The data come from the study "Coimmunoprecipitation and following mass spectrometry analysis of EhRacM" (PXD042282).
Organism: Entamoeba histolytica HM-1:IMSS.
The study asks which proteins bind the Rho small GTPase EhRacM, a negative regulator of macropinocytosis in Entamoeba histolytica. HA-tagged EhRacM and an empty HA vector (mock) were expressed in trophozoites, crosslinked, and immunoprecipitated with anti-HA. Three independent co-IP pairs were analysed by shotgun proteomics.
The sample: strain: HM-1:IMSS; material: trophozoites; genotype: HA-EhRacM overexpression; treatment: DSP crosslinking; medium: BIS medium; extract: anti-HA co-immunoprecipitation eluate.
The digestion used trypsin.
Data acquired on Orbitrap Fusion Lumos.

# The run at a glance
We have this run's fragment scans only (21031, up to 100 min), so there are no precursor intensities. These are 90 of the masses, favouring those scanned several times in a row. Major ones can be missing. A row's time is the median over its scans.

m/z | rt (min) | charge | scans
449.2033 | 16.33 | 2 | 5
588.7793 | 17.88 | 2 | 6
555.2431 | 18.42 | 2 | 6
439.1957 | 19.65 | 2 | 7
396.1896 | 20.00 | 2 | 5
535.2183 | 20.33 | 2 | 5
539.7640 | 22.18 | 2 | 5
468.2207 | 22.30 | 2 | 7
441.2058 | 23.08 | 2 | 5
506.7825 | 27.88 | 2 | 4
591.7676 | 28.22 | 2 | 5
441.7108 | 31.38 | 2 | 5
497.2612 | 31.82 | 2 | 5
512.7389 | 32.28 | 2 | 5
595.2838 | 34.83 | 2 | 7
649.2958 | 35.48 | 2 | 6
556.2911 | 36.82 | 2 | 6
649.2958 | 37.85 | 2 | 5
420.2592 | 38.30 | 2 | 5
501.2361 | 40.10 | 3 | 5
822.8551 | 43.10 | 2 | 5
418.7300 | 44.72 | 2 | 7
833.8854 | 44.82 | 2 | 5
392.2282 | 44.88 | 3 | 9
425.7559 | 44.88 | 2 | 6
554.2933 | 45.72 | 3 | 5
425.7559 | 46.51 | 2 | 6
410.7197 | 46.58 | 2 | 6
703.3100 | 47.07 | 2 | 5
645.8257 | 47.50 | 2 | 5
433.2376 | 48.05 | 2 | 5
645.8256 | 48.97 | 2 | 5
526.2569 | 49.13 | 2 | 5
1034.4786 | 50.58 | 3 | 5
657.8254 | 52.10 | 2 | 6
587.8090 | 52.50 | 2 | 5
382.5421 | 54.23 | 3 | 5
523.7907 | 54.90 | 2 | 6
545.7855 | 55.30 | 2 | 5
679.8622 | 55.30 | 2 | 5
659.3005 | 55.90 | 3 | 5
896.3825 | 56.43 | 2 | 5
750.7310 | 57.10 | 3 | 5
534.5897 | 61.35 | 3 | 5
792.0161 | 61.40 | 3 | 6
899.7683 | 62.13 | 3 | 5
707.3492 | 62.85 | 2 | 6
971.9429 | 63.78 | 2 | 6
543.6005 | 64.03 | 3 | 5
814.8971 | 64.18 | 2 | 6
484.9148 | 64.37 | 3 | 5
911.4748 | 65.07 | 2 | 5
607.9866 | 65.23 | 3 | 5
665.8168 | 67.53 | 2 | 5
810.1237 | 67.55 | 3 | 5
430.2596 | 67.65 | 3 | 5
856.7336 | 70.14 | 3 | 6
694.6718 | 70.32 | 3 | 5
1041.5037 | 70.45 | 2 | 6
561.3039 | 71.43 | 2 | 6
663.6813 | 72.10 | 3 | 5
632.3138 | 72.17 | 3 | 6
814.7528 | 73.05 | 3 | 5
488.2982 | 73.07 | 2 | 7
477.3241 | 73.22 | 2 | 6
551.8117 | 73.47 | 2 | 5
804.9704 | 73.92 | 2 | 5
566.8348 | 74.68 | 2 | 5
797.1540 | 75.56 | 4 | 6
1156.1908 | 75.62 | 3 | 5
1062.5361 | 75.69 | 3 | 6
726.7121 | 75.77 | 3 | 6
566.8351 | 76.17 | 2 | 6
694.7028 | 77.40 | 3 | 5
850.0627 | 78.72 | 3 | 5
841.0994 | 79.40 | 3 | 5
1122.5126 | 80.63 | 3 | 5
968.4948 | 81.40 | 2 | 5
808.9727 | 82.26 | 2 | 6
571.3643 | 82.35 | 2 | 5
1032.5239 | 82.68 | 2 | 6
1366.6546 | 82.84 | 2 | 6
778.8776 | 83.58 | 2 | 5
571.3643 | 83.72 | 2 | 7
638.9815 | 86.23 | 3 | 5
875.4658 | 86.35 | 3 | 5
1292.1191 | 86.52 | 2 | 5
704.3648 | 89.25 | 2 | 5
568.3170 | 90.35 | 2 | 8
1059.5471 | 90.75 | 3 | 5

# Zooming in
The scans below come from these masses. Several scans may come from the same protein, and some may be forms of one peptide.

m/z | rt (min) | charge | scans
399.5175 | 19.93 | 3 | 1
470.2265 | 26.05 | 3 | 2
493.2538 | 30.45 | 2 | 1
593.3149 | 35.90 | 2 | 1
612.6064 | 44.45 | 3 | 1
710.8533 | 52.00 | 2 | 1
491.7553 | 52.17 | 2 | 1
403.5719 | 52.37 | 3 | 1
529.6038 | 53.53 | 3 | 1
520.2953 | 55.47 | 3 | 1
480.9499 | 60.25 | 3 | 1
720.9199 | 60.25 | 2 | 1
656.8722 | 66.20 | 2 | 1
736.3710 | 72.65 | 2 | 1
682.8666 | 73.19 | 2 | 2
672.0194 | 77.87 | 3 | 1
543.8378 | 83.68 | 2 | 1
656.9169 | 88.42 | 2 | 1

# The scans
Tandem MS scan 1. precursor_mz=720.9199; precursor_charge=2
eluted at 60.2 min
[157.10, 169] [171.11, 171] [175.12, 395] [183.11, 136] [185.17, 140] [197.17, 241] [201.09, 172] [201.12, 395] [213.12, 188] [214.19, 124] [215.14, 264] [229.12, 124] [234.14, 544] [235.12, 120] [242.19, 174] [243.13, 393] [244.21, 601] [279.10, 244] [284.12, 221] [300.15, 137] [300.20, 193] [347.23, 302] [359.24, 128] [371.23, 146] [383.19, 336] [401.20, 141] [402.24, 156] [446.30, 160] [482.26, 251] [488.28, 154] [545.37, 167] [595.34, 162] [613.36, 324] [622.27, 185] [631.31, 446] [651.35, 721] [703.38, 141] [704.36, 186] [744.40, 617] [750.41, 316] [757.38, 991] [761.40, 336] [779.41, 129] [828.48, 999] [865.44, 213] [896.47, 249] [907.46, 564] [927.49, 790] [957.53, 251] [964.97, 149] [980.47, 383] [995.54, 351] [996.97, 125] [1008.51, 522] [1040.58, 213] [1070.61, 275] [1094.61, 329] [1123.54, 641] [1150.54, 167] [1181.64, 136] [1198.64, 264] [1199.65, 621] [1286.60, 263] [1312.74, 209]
Marked peaks:
| m/z | ion |
|---|---|
| 234.14 | y2+ |
| 347.23 | y3+ |
| 446.30 | y4+ |
| 545.37 | y5+ |
| 828.48 | y8+ |
| 957.53 | y9+ |
| 1070.61 | y10+ |
| 1199.65 | y11+ |
| 1312.74 | y12+ |
| 242.19 | b2+ |
| 371.23 | b3+ |
| 613.36 | b5+ |
| 896.47 | b8+ |
| 995.54 | b9+ |
| 1094.61 | b10+ |
| 1181.64 | y11-H2O+ |
| 595.34 | b5-H2O+ |
| 214.19 | a2+ |
| 284.12 | int PAD |
| 383.19 | int PADV |
| 482.26 | int PADVV |
Possible peptides:
* KIELEPADVVLSK, 99%
Probable co-eluting peptide: GIPTVHSGSISM(+15.99)DDVYEIAR (3+), giving b2+ 171.11, y1+ 175.12, y3+ 359.24, y4+ 488.28, y5+ 651.35, y6+ 750.41, y7+ 865.44, y8+ 980.47

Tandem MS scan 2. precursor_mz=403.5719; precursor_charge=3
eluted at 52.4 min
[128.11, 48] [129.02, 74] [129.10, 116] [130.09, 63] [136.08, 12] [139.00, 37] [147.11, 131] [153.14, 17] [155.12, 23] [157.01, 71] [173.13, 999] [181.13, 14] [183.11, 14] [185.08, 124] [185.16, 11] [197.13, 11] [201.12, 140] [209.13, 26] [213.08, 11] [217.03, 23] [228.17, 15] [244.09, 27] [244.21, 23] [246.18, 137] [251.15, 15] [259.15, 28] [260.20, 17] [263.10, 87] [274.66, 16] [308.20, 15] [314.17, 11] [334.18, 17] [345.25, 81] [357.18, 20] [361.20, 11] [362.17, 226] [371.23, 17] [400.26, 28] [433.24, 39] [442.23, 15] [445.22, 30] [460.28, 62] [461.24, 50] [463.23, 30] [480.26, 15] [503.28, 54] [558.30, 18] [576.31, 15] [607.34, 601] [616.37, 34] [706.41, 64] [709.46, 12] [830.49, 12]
Marked peaks:
| m/z | ion |
|---|---|
| 147.11 | y1+ |
| 260.20 | y2+ |
| 503.28 | y4+ |
| 616.37 | y5+ |
| 830.49 | y7+ |
| 480.26 | b4+ |
| 129.10 | y1-H2O+ |
| 130.09 | y1-NH3+ |
| 371.23 | y3-NH3+ |
| 361.20 | b3-H2O+ |
| 463.23 | b4-NH3+ |
| 576.31 | b5-NH3+ |
Possible peptides:
* QLHTIIDQIK, 90%
Probable co-eluting peptide: TVFDVVK (2+), giving b2+ 201.12, y2+ 246.18, y3+ 345.25, y4+ 460.28, y5+ 607.34, y6+ 706.41

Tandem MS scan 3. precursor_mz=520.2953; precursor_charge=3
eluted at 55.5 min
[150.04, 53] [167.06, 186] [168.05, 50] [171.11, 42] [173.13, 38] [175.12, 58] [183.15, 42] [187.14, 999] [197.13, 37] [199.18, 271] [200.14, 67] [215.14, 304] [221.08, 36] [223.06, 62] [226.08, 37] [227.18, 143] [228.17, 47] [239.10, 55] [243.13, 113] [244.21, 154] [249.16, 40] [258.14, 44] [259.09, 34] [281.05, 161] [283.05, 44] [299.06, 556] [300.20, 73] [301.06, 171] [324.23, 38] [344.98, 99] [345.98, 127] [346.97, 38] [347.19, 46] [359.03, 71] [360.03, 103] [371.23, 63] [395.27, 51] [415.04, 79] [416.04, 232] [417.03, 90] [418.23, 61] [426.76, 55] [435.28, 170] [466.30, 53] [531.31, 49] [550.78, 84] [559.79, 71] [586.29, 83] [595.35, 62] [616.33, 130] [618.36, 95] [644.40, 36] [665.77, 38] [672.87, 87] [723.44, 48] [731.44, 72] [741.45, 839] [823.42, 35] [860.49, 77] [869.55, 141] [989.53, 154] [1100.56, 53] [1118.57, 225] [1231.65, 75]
Marked peaks:
| m/z | ion |
|---|---|
| 618.36 | y5+ |
| 731.44 | y6+ |
| 860.49 | y7+ |
| 989.53 | y8+ |
| 1118.57 | y9+ |
| 559.79 | y9++ |
| 1231.65 | y10+ |
| 616.33 | y10++ |
| 672.87 | y11++ |
| 215.14 | b2+ |
| 1100.56 | y9-H2O+ |
| 550.78 | y9-H2O++ |
| 197.13 | b2-H2O+ |
| 187.14 | a2+ |
Possible peptides:
* TIILEEELNQTKK, 99%

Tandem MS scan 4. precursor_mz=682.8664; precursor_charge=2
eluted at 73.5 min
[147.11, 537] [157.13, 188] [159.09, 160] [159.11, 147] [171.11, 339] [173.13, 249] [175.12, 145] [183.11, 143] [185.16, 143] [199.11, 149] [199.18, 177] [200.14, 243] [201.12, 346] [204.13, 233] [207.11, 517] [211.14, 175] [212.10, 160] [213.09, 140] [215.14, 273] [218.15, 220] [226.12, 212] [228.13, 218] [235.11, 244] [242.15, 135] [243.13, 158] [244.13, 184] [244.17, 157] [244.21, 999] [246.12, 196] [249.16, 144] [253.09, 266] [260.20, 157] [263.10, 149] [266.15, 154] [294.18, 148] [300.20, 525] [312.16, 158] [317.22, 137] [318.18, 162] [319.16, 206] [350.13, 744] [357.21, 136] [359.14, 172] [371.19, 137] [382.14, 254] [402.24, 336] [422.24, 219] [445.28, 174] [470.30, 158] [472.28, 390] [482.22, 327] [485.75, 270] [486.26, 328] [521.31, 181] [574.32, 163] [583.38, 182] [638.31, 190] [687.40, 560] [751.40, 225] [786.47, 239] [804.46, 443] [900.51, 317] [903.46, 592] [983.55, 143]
Marked peaks:
| m/z | ion |
|---|---|
| 147.11 | y1+ |
| 218.15 | y2+ |
| 317.22 | y3+ |
| 445.28 | y4+ |
| 574.32 | y5+ |
| 687.40 | y6+ |
| 786.47 | y7+ |
| 900.51 | y8+ |
| 171.11 | b2+ |
| 318.18 | b3+ |
| 200.14 | y2-H2O+ |
| 201.12 | y2-NH3+ |
| 983.55 | y9-CH4SO+ |
Possible peptides:
* LGFM(+15.99)NVLEQVAK, 99%

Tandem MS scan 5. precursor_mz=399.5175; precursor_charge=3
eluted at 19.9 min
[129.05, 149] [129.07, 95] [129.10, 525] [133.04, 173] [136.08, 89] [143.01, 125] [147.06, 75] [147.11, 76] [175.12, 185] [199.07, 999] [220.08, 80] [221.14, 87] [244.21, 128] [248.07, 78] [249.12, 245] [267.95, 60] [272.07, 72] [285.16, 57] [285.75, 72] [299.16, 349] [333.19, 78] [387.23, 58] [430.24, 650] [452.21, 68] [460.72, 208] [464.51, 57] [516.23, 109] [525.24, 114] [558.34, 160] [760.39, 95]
Marked peaks:
| m/z | ion |
|---|---|
| 175.12 | y1+ |
| 333.19 | y3+ |
| 430.24 | y4+ |
| 558.34 | y5+ |
| 760.39 | y7+ |
| 460.72 | y8++ |
| 525.24 | y9++ |
| 516.23 | y9-H2O++ |
| 249.12 | a2+ |
| 133.04 | Imm-C(cam) |
Possible peptides:
* FEC(+57.02)SDKPASR, 99%

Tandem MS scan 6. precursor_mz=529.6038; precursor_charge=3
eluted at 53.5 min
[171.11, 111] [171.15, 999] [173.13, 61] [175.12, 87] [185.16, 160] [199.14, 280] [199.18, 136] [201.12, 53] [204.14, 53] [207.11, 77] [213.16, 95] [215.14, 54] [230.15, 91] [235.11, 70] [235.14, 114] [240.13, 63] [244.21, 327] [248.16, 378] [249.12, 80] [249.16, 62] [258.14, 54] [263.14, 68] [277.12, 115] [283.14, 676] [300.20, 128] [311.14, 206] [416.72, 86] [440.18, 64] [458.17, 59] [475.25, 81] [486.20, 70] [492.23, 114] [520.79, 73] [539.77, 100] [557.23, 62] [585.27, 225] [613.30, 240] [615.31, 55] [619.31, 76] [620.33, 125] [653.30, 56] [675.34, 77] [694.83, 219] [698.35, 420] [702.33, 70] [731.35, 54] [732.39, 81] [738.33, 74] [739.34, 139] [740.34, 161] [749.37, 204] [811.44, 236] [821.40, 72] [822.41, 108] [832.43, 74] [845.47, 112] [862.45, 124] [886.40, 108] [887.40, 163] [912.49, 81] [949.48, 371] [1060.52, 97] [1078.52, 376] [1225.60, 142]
Marked peaks:
| m/z | ion |
|---|---|
| 248.16 | y2+ |
| 492.23 | y4+ |
| 620.33 | y5+ |
| 749.37 | y6+ |
| 862.45 | y7+ |
| 949.48 | y8+ |
| 475.25 | y8++ |
| 1078.52 | y9+ |
| 539.77 | y9++ |
| 1225.60 | y10+ |
| 613.30 | y10++ |
| 694.83 | y11++ |
| 199.14 | b2+ |
| 230.15 | y2-H2O+ |
| 1060.52 | y9-H2O+ |
| 171.15 | a2+ |
| 173.13 | int SI-CO |
| 201.12 | int SI |
| 235.14 | int VY-CO |
| 240.13 | int EK-H2O |
| 249.12 | int FE-CO |
| 258.14 | int EK |
| 263.14 | int VY |
| 277.12 | int FE |
| 283.14 | int YF-CO |
| 311.14 | int YF |
| 440.18 | int YFE |
Possible peptides:
* VVYFESIEKDETK, 99%

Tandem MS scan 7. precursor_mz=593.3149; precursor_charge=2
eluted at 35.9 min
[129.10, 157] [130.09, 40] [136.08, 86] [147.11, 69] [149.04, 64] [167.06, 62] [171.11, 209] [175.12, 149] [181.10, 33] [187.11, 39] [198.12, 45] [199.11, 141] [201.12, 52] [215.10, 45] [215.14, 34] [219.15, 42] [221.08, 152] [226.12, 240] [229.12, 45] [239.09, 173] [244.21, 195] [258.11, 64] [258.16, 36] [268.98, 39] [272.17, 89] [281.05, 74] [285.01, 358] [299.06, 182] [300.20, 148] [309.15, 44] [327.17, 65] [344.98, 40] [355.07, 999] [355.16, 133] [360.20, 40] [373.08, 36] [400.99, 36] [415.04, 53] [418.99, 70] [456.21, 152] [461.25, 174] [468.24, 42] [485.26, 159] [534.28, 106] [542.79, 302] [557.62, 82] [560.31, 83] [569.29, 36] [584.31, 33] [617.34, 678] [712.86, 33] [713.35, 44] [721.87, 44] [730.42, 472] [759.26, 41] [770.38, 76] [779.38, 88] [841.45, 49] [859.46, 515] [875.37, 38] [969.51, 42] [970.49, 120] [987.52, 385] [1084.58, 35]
Marked peaks:
| m/z | ion |
|---|---|
| 175.12 | y1+ |
| 360.20 | y3+ |
| 461.25 | y4+ |
| 560.31 | y5+ |
| 617.34 | y6+ |
| 730.42 | y7+ |
| 859.46 | y8+ |
| 987.52 | y9+ |
| 1084.58 | y10+ |
| 542.79 | y10++ |
| 199.11 | b2+ |
| 327.17 | b3+ |
| 456.21 | b4+ |
| 569.29 | b5+ |
| 841.45 | y8-H2O+ |
| 969.51 | y9-H2O+ |
| 970.49 | y9-NH3+ |
| 485.26 | y9-H2O++ |
| 534.28 | y10-NH3++ |
| 181.10 | b2-H2O+ |
| 309.15 | b3-H2O+ |
| 171.11 | a2+ |
| 584.31 | precursor-H2O++ |
| 198.12 | int PQ-CO |
| 201.12 | int VT |
| 226.12 | int PQ |
| 258.11 | int QE |
| 355.16 | int PQE |
| 468.24 | int PQEL |
Possible peptides:
* TPQELGVTNAR, 99%

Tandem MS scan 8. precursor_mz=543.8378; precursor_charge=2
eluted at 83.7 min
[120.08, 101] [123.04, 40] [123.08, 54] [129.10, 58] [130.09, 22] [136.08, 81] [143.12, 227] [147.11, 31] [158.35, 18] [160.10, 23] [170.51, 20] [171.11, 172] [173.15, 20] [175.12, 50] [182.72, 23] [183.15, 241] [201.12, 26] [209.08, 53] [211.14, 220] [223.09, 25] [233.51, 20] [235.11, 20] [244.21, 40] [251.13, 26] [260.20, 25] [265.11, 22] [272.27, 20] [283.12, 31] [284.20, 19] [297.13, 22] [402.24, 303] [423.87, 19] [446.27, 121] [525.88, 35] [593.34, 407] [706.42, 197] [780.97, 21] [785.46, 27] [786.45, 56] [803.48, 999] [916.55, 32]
Marked peaks:
| m/z | ion |
|---|---|
| 175.12 | y1+ |
| 446.27 | y4+ |
| 593.34 | y5+ |
| 706.42 | y6+ |
| 803.48 | y7+ |
| 402.24 | y7++ |
| 916.55 | y8+ |
| 171.11 | b2+ |
| 284.20 | b3+ |
| 785.46 | y7-H2O+ |
| 786.45 | y7-NH3+ |
| 143.12 | a2+ |
| 183.15 | int IP-CO |
| 211.14 | int IP |
| 235.11 | int FS |
| 120.08 | Imm-F |
Possible peptides:
* GIIPLFSALR, 99%

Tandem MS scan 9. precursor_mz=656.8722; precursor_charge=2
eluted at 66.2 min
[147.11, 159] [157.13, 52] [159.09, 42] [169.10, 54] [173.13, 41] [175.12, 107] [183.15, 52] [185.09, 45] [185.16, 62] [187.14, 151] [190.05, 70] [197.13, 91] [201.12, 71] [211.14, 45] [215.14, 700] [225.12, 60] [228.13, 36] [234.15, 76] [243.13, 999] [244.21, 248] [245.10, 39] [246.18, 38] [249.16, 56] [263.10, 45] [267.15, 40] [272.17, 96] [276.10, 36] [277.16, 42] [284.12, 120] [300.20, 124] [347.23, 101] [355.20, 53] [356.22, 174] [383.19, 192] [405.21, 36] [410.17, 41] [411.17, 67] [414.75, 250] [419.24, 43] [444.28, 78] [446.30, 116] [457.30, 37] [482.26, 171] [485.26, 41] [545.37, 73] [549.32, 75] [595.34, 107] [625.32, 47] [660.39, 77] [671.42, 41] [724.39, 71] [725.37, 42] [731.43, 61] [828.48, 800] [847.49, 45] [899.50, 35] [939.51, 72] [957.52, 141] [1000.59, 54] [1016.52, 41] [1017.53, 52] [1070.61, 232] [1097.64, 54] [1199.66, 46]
Relative to scan 1, the neutral mass is about 128.10 Da lighter. Recurring here: that scan's y2+, y3+, y4+, y5+, y8+, y9+, y10+ and y11+. Shifted by that mass: scan 1's b3+ to 243.13 (b2+ here), b5+ to 485.26 (b4+ here).
Marked peaks:
| m/z | ion |
|---|---|
| 147.11 | y1+ |
| 234.15 | y2+ |
| 347.23 | y3+ |
| 446.30 | y4+ |
| 545.37 | y5+ |
| 660.39 | y6+ |
| 731.43 | y7+ |
| 828.48 | y8+ |
| 414.75 | y8++ |
| 957.52 | y9+ |
| 1070.61 | y10+ |
| 1199.66 | y11+ |
| 243.13 | b2+ |
| 356.22 | b3+ |
| 485.26 | b4+ |
| 939.51 | y9-H2O+ |
| 225.12 | b2-H2O+ |
| 215.14 | a2+ |
| 169.10 | int PA |
| 173.13 | int LS-CO |
| 201.12 | int LS |
| 284.12 | int PAD |
| 383.19 | int PADV |
| 482.26 | int PADVV |
| 595.34 | int PADVVL |
Possible peptides:
* IELEPADVVLSK, 99%

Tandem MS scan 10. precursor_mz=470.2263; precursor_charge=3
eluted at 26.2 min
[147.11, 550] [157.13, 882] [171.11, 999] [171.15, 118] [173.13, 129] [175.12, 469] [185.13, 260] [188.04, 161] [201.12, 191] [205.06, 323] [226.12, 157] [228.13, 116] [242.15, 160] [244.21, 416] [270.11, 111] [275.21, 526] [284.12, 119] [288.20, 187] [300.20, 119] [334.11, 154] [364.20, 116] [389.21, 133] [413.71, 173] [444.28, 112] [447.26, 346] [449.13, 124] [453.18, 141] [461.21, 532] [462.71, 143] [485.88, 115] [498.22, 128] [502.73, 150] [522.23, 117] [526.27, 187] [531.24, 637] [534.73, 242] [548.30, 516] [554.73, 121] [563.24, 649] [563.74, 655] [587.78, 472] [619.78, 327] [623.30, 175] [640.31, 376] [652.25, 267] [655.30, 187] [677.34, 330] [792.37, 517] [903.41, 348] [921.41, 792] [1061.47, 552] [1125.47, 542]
Marked peaks:
| m/z | ion |
|---|---|
| 147.11 | y1+ |
| 275.21 | y2+ |
| 447.26 | y4+ |
| 548.30 | y5+ |
| 677.34 | y6+ |
| 792.37 | y7+ |
| 921.41 | y8+ |
| 461.21 | y8++ |
| 534.73 | y9++ |
| 1125.47 | y10+ |
| 563.24 | y10++ |
| 619.78 | y11++ |
| 655.30 | y12++ |
| 171.11 | b2+ |
| 903.41 | y8-H2O+ |
| 502.73 | y9-CH4SO++ |
| 1061.47 | y10-CH4SO+ |
| 531.24 | y10-CH4SO++ |
| 554.73 | y10-NH3++ |
| 587.78 | y11-CH4SO++ |
| 623.30 | y12-CH4SO++ |
| 157.13 | int AL-CO |
| 185.13 | int AL |
| 205.06 | int GM(+15.99) |
| 242.15 | int ALG |
| 334.11 | int GM(+15.99)E |
| 449.13 | int GM(+15.99)ED |
| 563.74 | y10++ 13C |
Possible peptides:
* VALGM(+15.99)EDETGDKK, 99%

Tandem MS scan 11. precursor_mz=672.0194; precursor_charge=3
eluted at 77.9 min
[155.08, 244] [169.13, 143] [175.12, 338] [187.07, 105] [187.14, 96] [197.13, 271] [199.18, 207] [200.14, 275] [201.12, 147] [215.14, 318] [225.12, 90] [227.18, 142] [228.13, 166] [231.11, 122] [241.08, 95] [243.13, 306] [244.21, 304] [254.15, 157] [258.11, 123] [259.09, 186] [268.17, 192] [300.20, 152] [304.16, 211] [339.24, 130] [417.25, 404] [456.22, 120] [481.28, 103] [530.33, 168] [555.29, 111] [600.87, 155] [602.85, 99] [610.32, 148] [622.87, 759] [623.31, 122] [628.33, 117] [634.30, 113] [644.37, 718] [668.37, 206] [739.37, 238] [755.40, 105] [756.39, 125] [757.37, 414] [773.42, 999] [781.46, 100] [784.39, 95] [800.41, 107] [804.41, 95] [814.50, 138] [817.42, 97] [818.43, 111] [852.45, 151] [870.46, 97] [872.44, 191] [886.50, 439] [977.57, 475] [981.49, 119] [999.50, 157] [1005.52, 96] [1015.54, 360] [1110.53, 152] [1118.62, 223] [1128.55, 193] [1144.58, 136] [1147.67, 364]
Marked peaks:
| m/z | ion |
|---|---|
| 175.12 | y1+ |
| 304.16 | y2+ |
| 417.25 | y3+ |
| 530.33 | y4+ |
| 644.37 | y5+ |
| 773.42 | y6+ |
| 886.50 | y7+ |
| 1015.54 | y8+ |
| 1144.58 | y9+ |
| 243.13 | b2+ |
| 628.33 | b5+ |
| 757.37 | b6+ |
| 870.46 | b7+ |
| 999.50 | b8+ |
| 1128.55 | b9+ |
| 755.40 | y6-H2O+ |
| 756.39 | y6-NH3+ |
| 225.12 | b2-H2O+ |
| 481.28 | b4-H2O+ |
| 610.32 | b5-H2O+ |
| 739.37 | b6-H2O+ |
| 852.45 | b7-H2O+ |
| 981.49 | b8-H2O+ |
| 1110.53 | b9-H2O+ |
| 215.14 | a2+ |
| 199.18 | int II-CO |
| 200.14 | int NI-CO |
| 227.18 | int II |
| 228.13 | int NI |
| 241.08 | int EE-H2O |
| 258.11 | int QE |
| 259.09 | int EE |
Possible peptides:
* EIKQEELEEIENIIER, 99%
Probable co-eluting peptide: VPGIYDVQVLLK (2+), giving b2+ 197.13, b3+ 254.15, y7+ 814.50, y8+ 977.57, y10+ 1147.67

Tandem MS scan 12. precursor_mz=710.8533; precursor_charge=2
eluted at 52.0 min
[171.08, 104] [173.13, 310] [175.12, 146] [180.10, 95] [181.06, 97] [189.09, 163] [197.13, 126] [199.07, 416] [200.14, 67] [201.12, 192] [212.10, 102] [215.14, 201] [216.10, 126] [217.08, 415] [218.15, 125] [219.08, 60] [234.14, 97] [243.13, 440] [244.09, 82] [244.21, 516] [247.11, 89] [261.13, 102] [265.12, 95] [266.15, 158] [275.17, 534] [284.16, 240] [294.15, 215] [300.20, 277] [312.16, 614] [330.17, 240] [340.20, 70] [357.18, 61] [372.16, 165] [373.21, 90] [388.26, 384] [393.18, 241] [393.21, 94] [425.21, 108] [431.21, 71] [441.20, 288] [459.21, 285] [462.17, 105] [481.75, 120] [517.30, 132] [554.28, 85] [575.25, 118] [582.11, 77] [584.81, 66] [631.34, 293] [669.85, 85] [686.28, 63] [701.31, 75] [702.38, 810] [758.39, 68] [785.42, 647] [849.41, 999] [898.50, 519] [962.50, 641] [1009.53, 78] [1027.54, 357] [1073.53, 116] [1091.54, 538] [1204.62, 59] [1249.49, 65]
Marked peaks:
| m/z | ion |
|---|---|
| 218.15 | y2+ |
| 275.17 | y3+ |
| 388.26 | y4+ |
| 517.30 | y5+ |
| 631.34 | y6+ |
| 702.38 | y7+ |
| 849.41 | y8+ |
| 425.21 | y8++ |
| 962.50 | y9+ |
| 481.75 | y9++ |
| 1091.54 | y10+ |
| 1204.62 | y11+ |
| 217.08 | b2+ |
| 330.17 | b3+ |
| 459.21 | b4+ |
| 200.14 | y2-H2O+ |
| 201.12 | y2-NH3+ |
| 785.42 | y8-CH4SO+ |
| 393.21 | y8-CH4SO++ |
| 898.50 | y9-CH4SO+ |
| 1027.54 | y10-CH4SO+ |
| 1073.53 | y10-H2O+ |
| 199.07 | b2-H2O+ |
| 312.16 | b3-H2O+ |
| 441.20 | b4-H2O+ |
| 554.28 | b5-H2O+ |
| 701.31 | b6-H2O+ |
| 189.09 | a2+ |
| 431.21 | a4+ |
| 215.14 | int IE-CO |
| 216.10 | int NE-CO |
| 219.08 | int M(+15.99)A |
| 243.13 | int IE |
| 244.09 | int NE |
| 261.13 | int IM(+15.99) |
| 357.18 | int NEI |
| 462.17 | int M(+15.99)ANE |
Possible peptides:
* ESIEIM(+15.99)ANEIGAK, 99%

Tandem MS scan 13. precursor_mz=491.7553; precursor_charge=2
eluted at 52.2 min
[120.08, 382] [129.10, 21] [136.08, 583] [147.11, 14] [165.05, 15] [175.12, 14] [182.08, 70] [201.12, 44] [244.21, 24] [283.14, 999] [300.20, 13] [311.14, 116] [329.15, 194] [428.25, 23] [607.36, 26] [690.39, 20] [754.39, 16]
Marked peaks:
| m/z | ion |
|---|---|
| 175.12 | y1+ |
| 607.36 | y5+ |
| 754.39 | y6+ |
| 690.39 | y6-CH4SO+ |
| 201.12 | a2+ |
| 136.08 | Imm-Y |
Possible peptides:
* DIM(+15.99)YVGIR, 90%

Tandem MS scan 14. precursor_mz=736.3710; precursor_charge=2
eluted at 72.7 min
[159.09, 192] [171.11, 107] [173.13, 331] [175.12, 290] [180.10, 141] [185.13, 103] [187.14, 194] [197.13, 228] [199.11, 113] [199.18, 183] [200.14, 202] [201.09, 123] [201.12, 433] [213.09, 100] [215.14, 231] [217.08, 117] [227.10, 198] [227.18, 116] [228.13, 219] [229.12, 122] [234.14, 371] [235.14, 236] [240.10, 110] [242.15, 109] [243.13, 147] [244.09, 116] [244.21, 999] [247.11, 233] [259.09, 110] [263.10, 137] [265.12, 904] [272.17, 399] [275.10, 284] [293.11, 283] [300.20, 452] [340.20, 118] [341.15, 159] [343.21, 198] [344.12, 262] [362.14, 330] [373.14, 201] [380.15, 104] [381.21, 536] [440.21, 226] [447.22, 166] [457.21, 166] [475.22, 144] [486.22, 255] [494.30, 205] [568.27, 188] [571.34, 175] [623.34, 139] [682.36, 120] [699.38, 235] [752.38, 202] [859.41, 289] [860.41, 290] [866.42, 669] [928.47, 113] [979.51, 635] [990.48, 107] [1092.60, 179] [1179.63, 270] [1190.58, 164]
Marked peaks:
| m/z | ion |
|---|---|
| 234.14 | y2+ |
| 381.21 | y3+ |
| 494.30 | y4+ |
| 623.34 | y5+ |
| 752.38 | y6+ |
| 866.42 | y7+ |
| 979.51 | y8+ |
| 1092.60 | y9+ |
| 1179.63 | y10+ |
| 293.11 | b2+ |
| 380.15 | b3+ |
| 275.10 | b2-H2O+ |
| 362.14 | b3-H2O+ |
| 475.22 | b4-H2O+ |
| 265.12 | a2+ |
| 373.14 | int NEE |
| 486.22 | int LNEE |
Possible peptides:
* EYSLLNEEIFSK, 99%

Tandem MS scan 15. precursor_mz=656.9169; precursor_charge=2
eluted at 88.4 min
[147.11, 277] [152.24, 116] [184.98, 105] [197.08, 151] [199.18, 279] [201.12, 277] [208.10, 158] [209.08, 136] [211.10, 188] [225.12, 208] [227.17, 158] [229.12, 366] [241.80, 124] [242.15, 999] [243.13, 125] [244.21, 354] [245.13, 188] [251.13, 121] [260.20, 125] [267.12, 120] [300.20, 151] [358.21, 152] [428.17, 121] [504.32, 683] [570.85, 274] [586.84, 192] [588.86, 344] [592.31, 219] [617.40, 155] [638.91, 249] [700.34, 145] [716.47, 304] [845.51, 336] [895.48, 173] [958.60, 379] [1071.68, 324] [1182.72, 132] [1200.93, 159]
Marked peaks:
| m/z | ion |
|---|---|
| 147.11 | y1+ |
| 260.20 | y2+ |
| 504.32 | y4+ |
| 617.40 | y5+ |
| 716.47 | y6+ |
| 845.51 | y7+ |
| 958.60 | y8+ |
| 1071.68 | y9+ |
| 242.15 | b2+ |
| 1182.72 | y10-NH3+ |
| 225.12 | b2-NH3+ |
| 199.18 | int IL-CO |
| 201.12 | int EV-CO |
| 227.17 | int IL |
| 229.12 | int EV |
| 243.13 | int LE |
| 245.13 | int PF |
| 358.21 | int LPF |
Possible peptides:
* LQILEVLPFIK, 99%

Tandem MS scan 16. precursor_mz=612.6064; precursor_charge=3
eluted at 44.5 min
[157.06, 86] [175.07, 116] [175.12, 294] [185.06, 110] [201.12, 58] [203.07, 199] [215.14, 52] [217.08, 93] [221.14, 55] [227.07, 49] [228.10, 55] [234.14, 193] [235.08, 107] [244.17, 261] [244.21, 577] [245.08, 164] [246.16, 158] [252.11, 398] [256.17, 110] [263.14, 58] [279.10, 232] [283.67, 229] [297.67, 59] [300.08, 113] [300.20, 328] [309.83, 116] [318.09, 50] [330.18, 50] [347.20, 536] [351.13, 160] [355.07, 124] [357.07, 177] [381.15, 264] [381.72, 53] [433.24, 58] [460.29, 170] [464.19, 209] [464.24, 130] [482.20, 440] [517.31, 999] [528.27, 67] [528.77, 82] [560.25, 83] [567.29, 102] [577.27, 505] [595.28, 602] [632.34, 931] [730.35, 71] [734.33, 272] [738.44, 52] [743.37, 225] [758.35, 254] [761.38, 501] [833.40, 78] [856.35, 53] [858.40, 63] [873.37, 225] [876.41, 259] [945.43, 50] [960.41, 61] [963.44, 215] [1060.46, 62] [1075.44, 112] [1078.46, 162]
Marked peaks:
| m/z | ion |
|---|---|
| 175.12 | y1+ |
| 246.16 | y2+ |
| 347.20 | y3+ |
| 460.29 | y4+ |
| 517.31 | y5+ |
| 632.34 | y6+ |
| 761.38 | y7+ |
| 876.41 | y8+ |
| 963.44 | y9+ |
| 1078.46 | y10+ |
| 252.11 | b2+ |
| 381.15 | b3+ |
| 482.20 | b4+ |
| 595.28 | b5+ |
| 758.35 | b6+ |
| 873.37 | b7+ |
| 960.41 | b8+ |
| 1075.44 | b9+ |
| 330.18 | y3-NH3+ |
| 743.37 | y7-H2O+ |
| 858.40 | y8-H2O+ |
| 945.43 | y9-H2O+ |
| 1060.46 | y10-H2O+ |
| 235.08 | b2-NH3+ |
| 464.19 | b4-H2O+ |
| 577.27 | b5-H2O+ |
| 856.35 | b7-NH3+ |
| 567.29 | a5+ |
| 730.35 | a6+ |
| 175.07 | int DS-CO |
| 185.06 | int DS-H2O |
| 203.07 | int DS |
| 215.14 | int TL |
| 217.08 | int DE-CO |
| 227.07 | int DE-H2O |
| 245.08 | int DE |
| 279.10 | int YD |
| 300.08 | int DSD-H2O |
| 318.09 | int DSD |
Possible peptides:
* NHETLYDSDEDGLTAR, 99%

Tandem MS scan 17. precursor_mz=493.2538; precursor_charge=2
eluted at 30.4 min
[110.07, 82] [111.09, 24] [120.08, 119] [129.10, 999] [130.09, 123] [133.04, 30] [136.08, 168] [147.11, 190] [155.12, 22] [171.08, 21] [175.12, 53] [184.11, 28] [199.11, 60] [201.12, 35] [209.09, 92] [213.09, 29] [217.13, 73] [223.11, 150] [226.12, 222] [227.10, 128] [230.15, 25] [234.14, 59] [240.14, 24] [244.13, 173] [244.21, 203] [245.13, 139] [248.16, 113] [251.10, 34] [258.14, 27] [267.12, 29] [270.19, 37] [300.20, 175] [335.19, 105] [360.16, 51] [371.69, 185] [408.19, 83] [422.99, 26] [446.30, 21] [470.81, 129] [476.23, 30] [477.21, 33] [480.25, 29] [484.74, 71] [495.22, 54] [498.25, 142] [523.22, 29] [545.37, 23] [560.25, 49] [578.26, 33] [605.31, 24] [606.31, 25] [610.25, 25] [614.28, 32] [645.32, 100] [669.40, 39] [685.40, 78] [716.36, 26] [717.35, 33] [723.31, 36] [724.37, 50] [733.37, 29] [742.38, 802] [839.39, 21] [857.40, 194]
Marked peaks:
| m/z | ion |
|---|---|
| 147.11 | y1+ |
| 248.16 | y2+ |
| 335.19 | y3+ |
| 498.25 | y4+ |
| 645.32 | y5+ |
| 742.38 | y6+ |
| 371.69 | y6++ |
| 857.40 | y7+ |
| 244.13 | b2+ |
| 839.39 | b7+ |
| 129.10 | y1-H2O+ |
| 130.09 | y1-NH3+ |
| 230.15 | y2-H2O+ |
| 480.25 | y4-H2O+ |
| 724.37 | y6-H2O+ |
| 226.12 | b2-H2O+ |
| 227.10 | b2-NH3+ |
| 484.74 | precursor-NH3++ |
| 213.09 | int DP |
| 217.13 | int PF-CO |
| 223.11 | int YS-CO |
| 245.13 | int PF |
| 251.10 | int YS |
| 360.16 | int DPF |
| 408.19 | int PFY |
| 495.22 | int PFYS |
| 523.22 | int DPFY |
| 120.08 | Imm-F |
| 136.08 | Imm-Y |
Possible peptides:
* KDPFYSTK, 99%

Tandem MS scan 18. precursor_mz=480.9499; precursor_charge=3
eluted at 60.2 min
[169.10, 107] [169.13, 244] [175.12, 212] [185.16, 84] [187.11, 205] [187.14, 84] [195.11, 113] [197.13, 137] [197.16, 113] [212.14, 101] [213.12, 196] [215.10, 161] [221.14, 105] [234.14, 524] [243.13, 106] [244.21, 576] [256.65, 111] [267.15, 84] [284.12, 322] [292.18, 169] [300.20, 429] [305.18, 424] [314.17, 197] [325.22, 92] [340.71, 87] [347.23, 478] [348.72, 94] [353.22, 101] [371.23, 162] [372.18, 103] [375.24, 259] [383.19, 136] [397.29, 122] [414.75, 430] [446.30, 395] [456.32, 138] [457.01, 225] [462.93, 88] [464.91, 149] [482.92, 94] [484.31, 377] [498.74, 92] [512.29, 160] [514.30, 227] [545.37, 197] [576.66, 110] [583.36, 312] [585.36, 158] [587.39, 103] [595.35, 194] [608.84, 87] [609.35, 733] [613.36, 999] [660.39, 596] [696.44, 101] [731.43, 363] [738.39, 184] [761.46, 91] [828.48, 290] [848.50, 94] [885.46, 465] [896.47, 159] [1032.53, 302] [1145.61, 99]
The same neutral mass as scan 1, in a different charge state and at about the same time. The peaks in common include scan 1's b3+, b5+, b8+, y2+, y3+, y4+, y5+ and y8+.
Marked peaks:
| m/z | ion |
|---|---|
| 234.14 | y2+ |
| 347.23 | y3+ |
| 446.30 | y4+ |
| 545.37 | y5+ |
| 660.39 | y6+ |
| 731.43 | y7+ |
| 828.48 | y8+ |
| 414.75 | y8++ |
| 371.23 | b3+ |
| 484.31 | b4+ |
| 613.36 | b5+ |
| 896.47 | b8+ |
| 353.22 | b3-H2O+ |
| 595.35 | b5-H2O+ |
| 456.32 | a4+ |
| 585.36 | a5+ |
| 284.12 | int PAD |
| 314.17 | int DVV |
| 372.18 | int ELE |
| 383.19 | int PADV |
Possible peptides:
* KIELEPADVVLSK, 99%

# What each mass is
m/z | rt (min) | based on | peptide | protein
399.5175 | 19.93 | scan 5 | FEC(+57.02)SDKPASR | DUF1963 domain-containing protein (C4M1J6)
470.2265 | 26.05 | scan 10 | VALGM(+15.99)EDETGDKK | small monomeric GTPase (C4M1G5)
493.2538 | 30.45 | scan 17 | KDPFYSTK | TLDc domain-containing protein (B1N3Z9)
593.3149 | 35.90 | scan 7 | TPQELGVTNAR | ARG
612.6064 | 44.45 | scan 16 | NHETLYDSDEDGLTAR | TLDc domain-containing protein (B1N3Z9)
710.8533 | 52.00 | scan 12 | ESIEIM(+15.99)ANEIGAK | small monomeric GTPase (C4M1G5)
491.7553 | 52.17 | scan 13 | DIM(+15.99)YVGIR | ARG
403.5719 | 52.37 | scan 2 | QLHTIIDQIK | TLDc domain-containing protein (B1N3Z9)
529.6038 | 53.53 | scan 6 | VVYFESIEKDETK | DUF1963 domain-containing protein (C4M1J6)
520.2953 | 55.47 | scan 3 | TIILEEELNQTKK | TLDc domain-containing protein (B1N3Z9)
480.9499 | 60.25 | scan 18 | KIELEPADVVLSK | TLDc domain-containing protein (B1N3Z9)
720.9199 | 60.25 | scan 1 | KIELEPADVVLSK | TLDc domain-containing protein (B1N3Z9)
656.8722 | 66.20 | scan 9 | IELEPADVVLSK | TLDc domain-containing protein (B1N3Z9)
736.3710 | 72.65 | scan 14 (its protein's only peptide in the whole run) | EYSLLNEEIFSK | Peptidase M3A/M3B catalytic domain-containing protein (C4M1I8) (rests on one peptide)
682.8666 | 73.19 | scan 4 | LGFM(+15.99)NVLEQVAK | ARG
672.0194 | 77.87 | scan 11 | EIKQEELEEIENIIER | Ubiquitin carboxyl-terminal hydrolase domain containing protein (C4M7G2)
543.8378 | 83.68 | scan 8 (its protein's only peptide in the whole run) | GIIPLFSALR | Ankyrin, putative (C4M093) (rests on one peptide)
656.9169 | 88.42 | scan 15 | LQILEVLPFIK | Ubiquitin carboxyl-terminal hydrolase domain containing protein (C4M7G2)

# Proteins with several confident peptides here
- Scans 1, 2, 3, 9, 16, 17 and 18: 6 peptides of TLDc domain-containing protein (EHI_060440, B1N3Z9). These scans cover residues 23-35, 60-69, 77-89, 107-122 and 191-198 of its 266 residues.
- Scans 4, 7 and 13: 3 peptides of Arginase (ARG, C4LSS0). These scans cover residues 32-43, 55-65 and 168-175 of its 296 residues.
- Scans 5 and 6: 2 peptides of DUF1963 domain-containing protein (EHI_001180, C4M1J6). These scans cover residues 25-34 and 111-123 of its 267 residues.
- Scans 10 and 12: 2 peptides of small monomeric GTPase (EHI_192450, C4M1G5). These scans cover residues 143-155 and 178-190 of its 217 residues.
- Scans 11 and 15: 2 peptides of Ubiquitin carboxyl-terminal hydrolase domain containing protein (EHI_158580, C4M7G2). These scans cover residues 45-60 and 417-427 of its 1298 residues.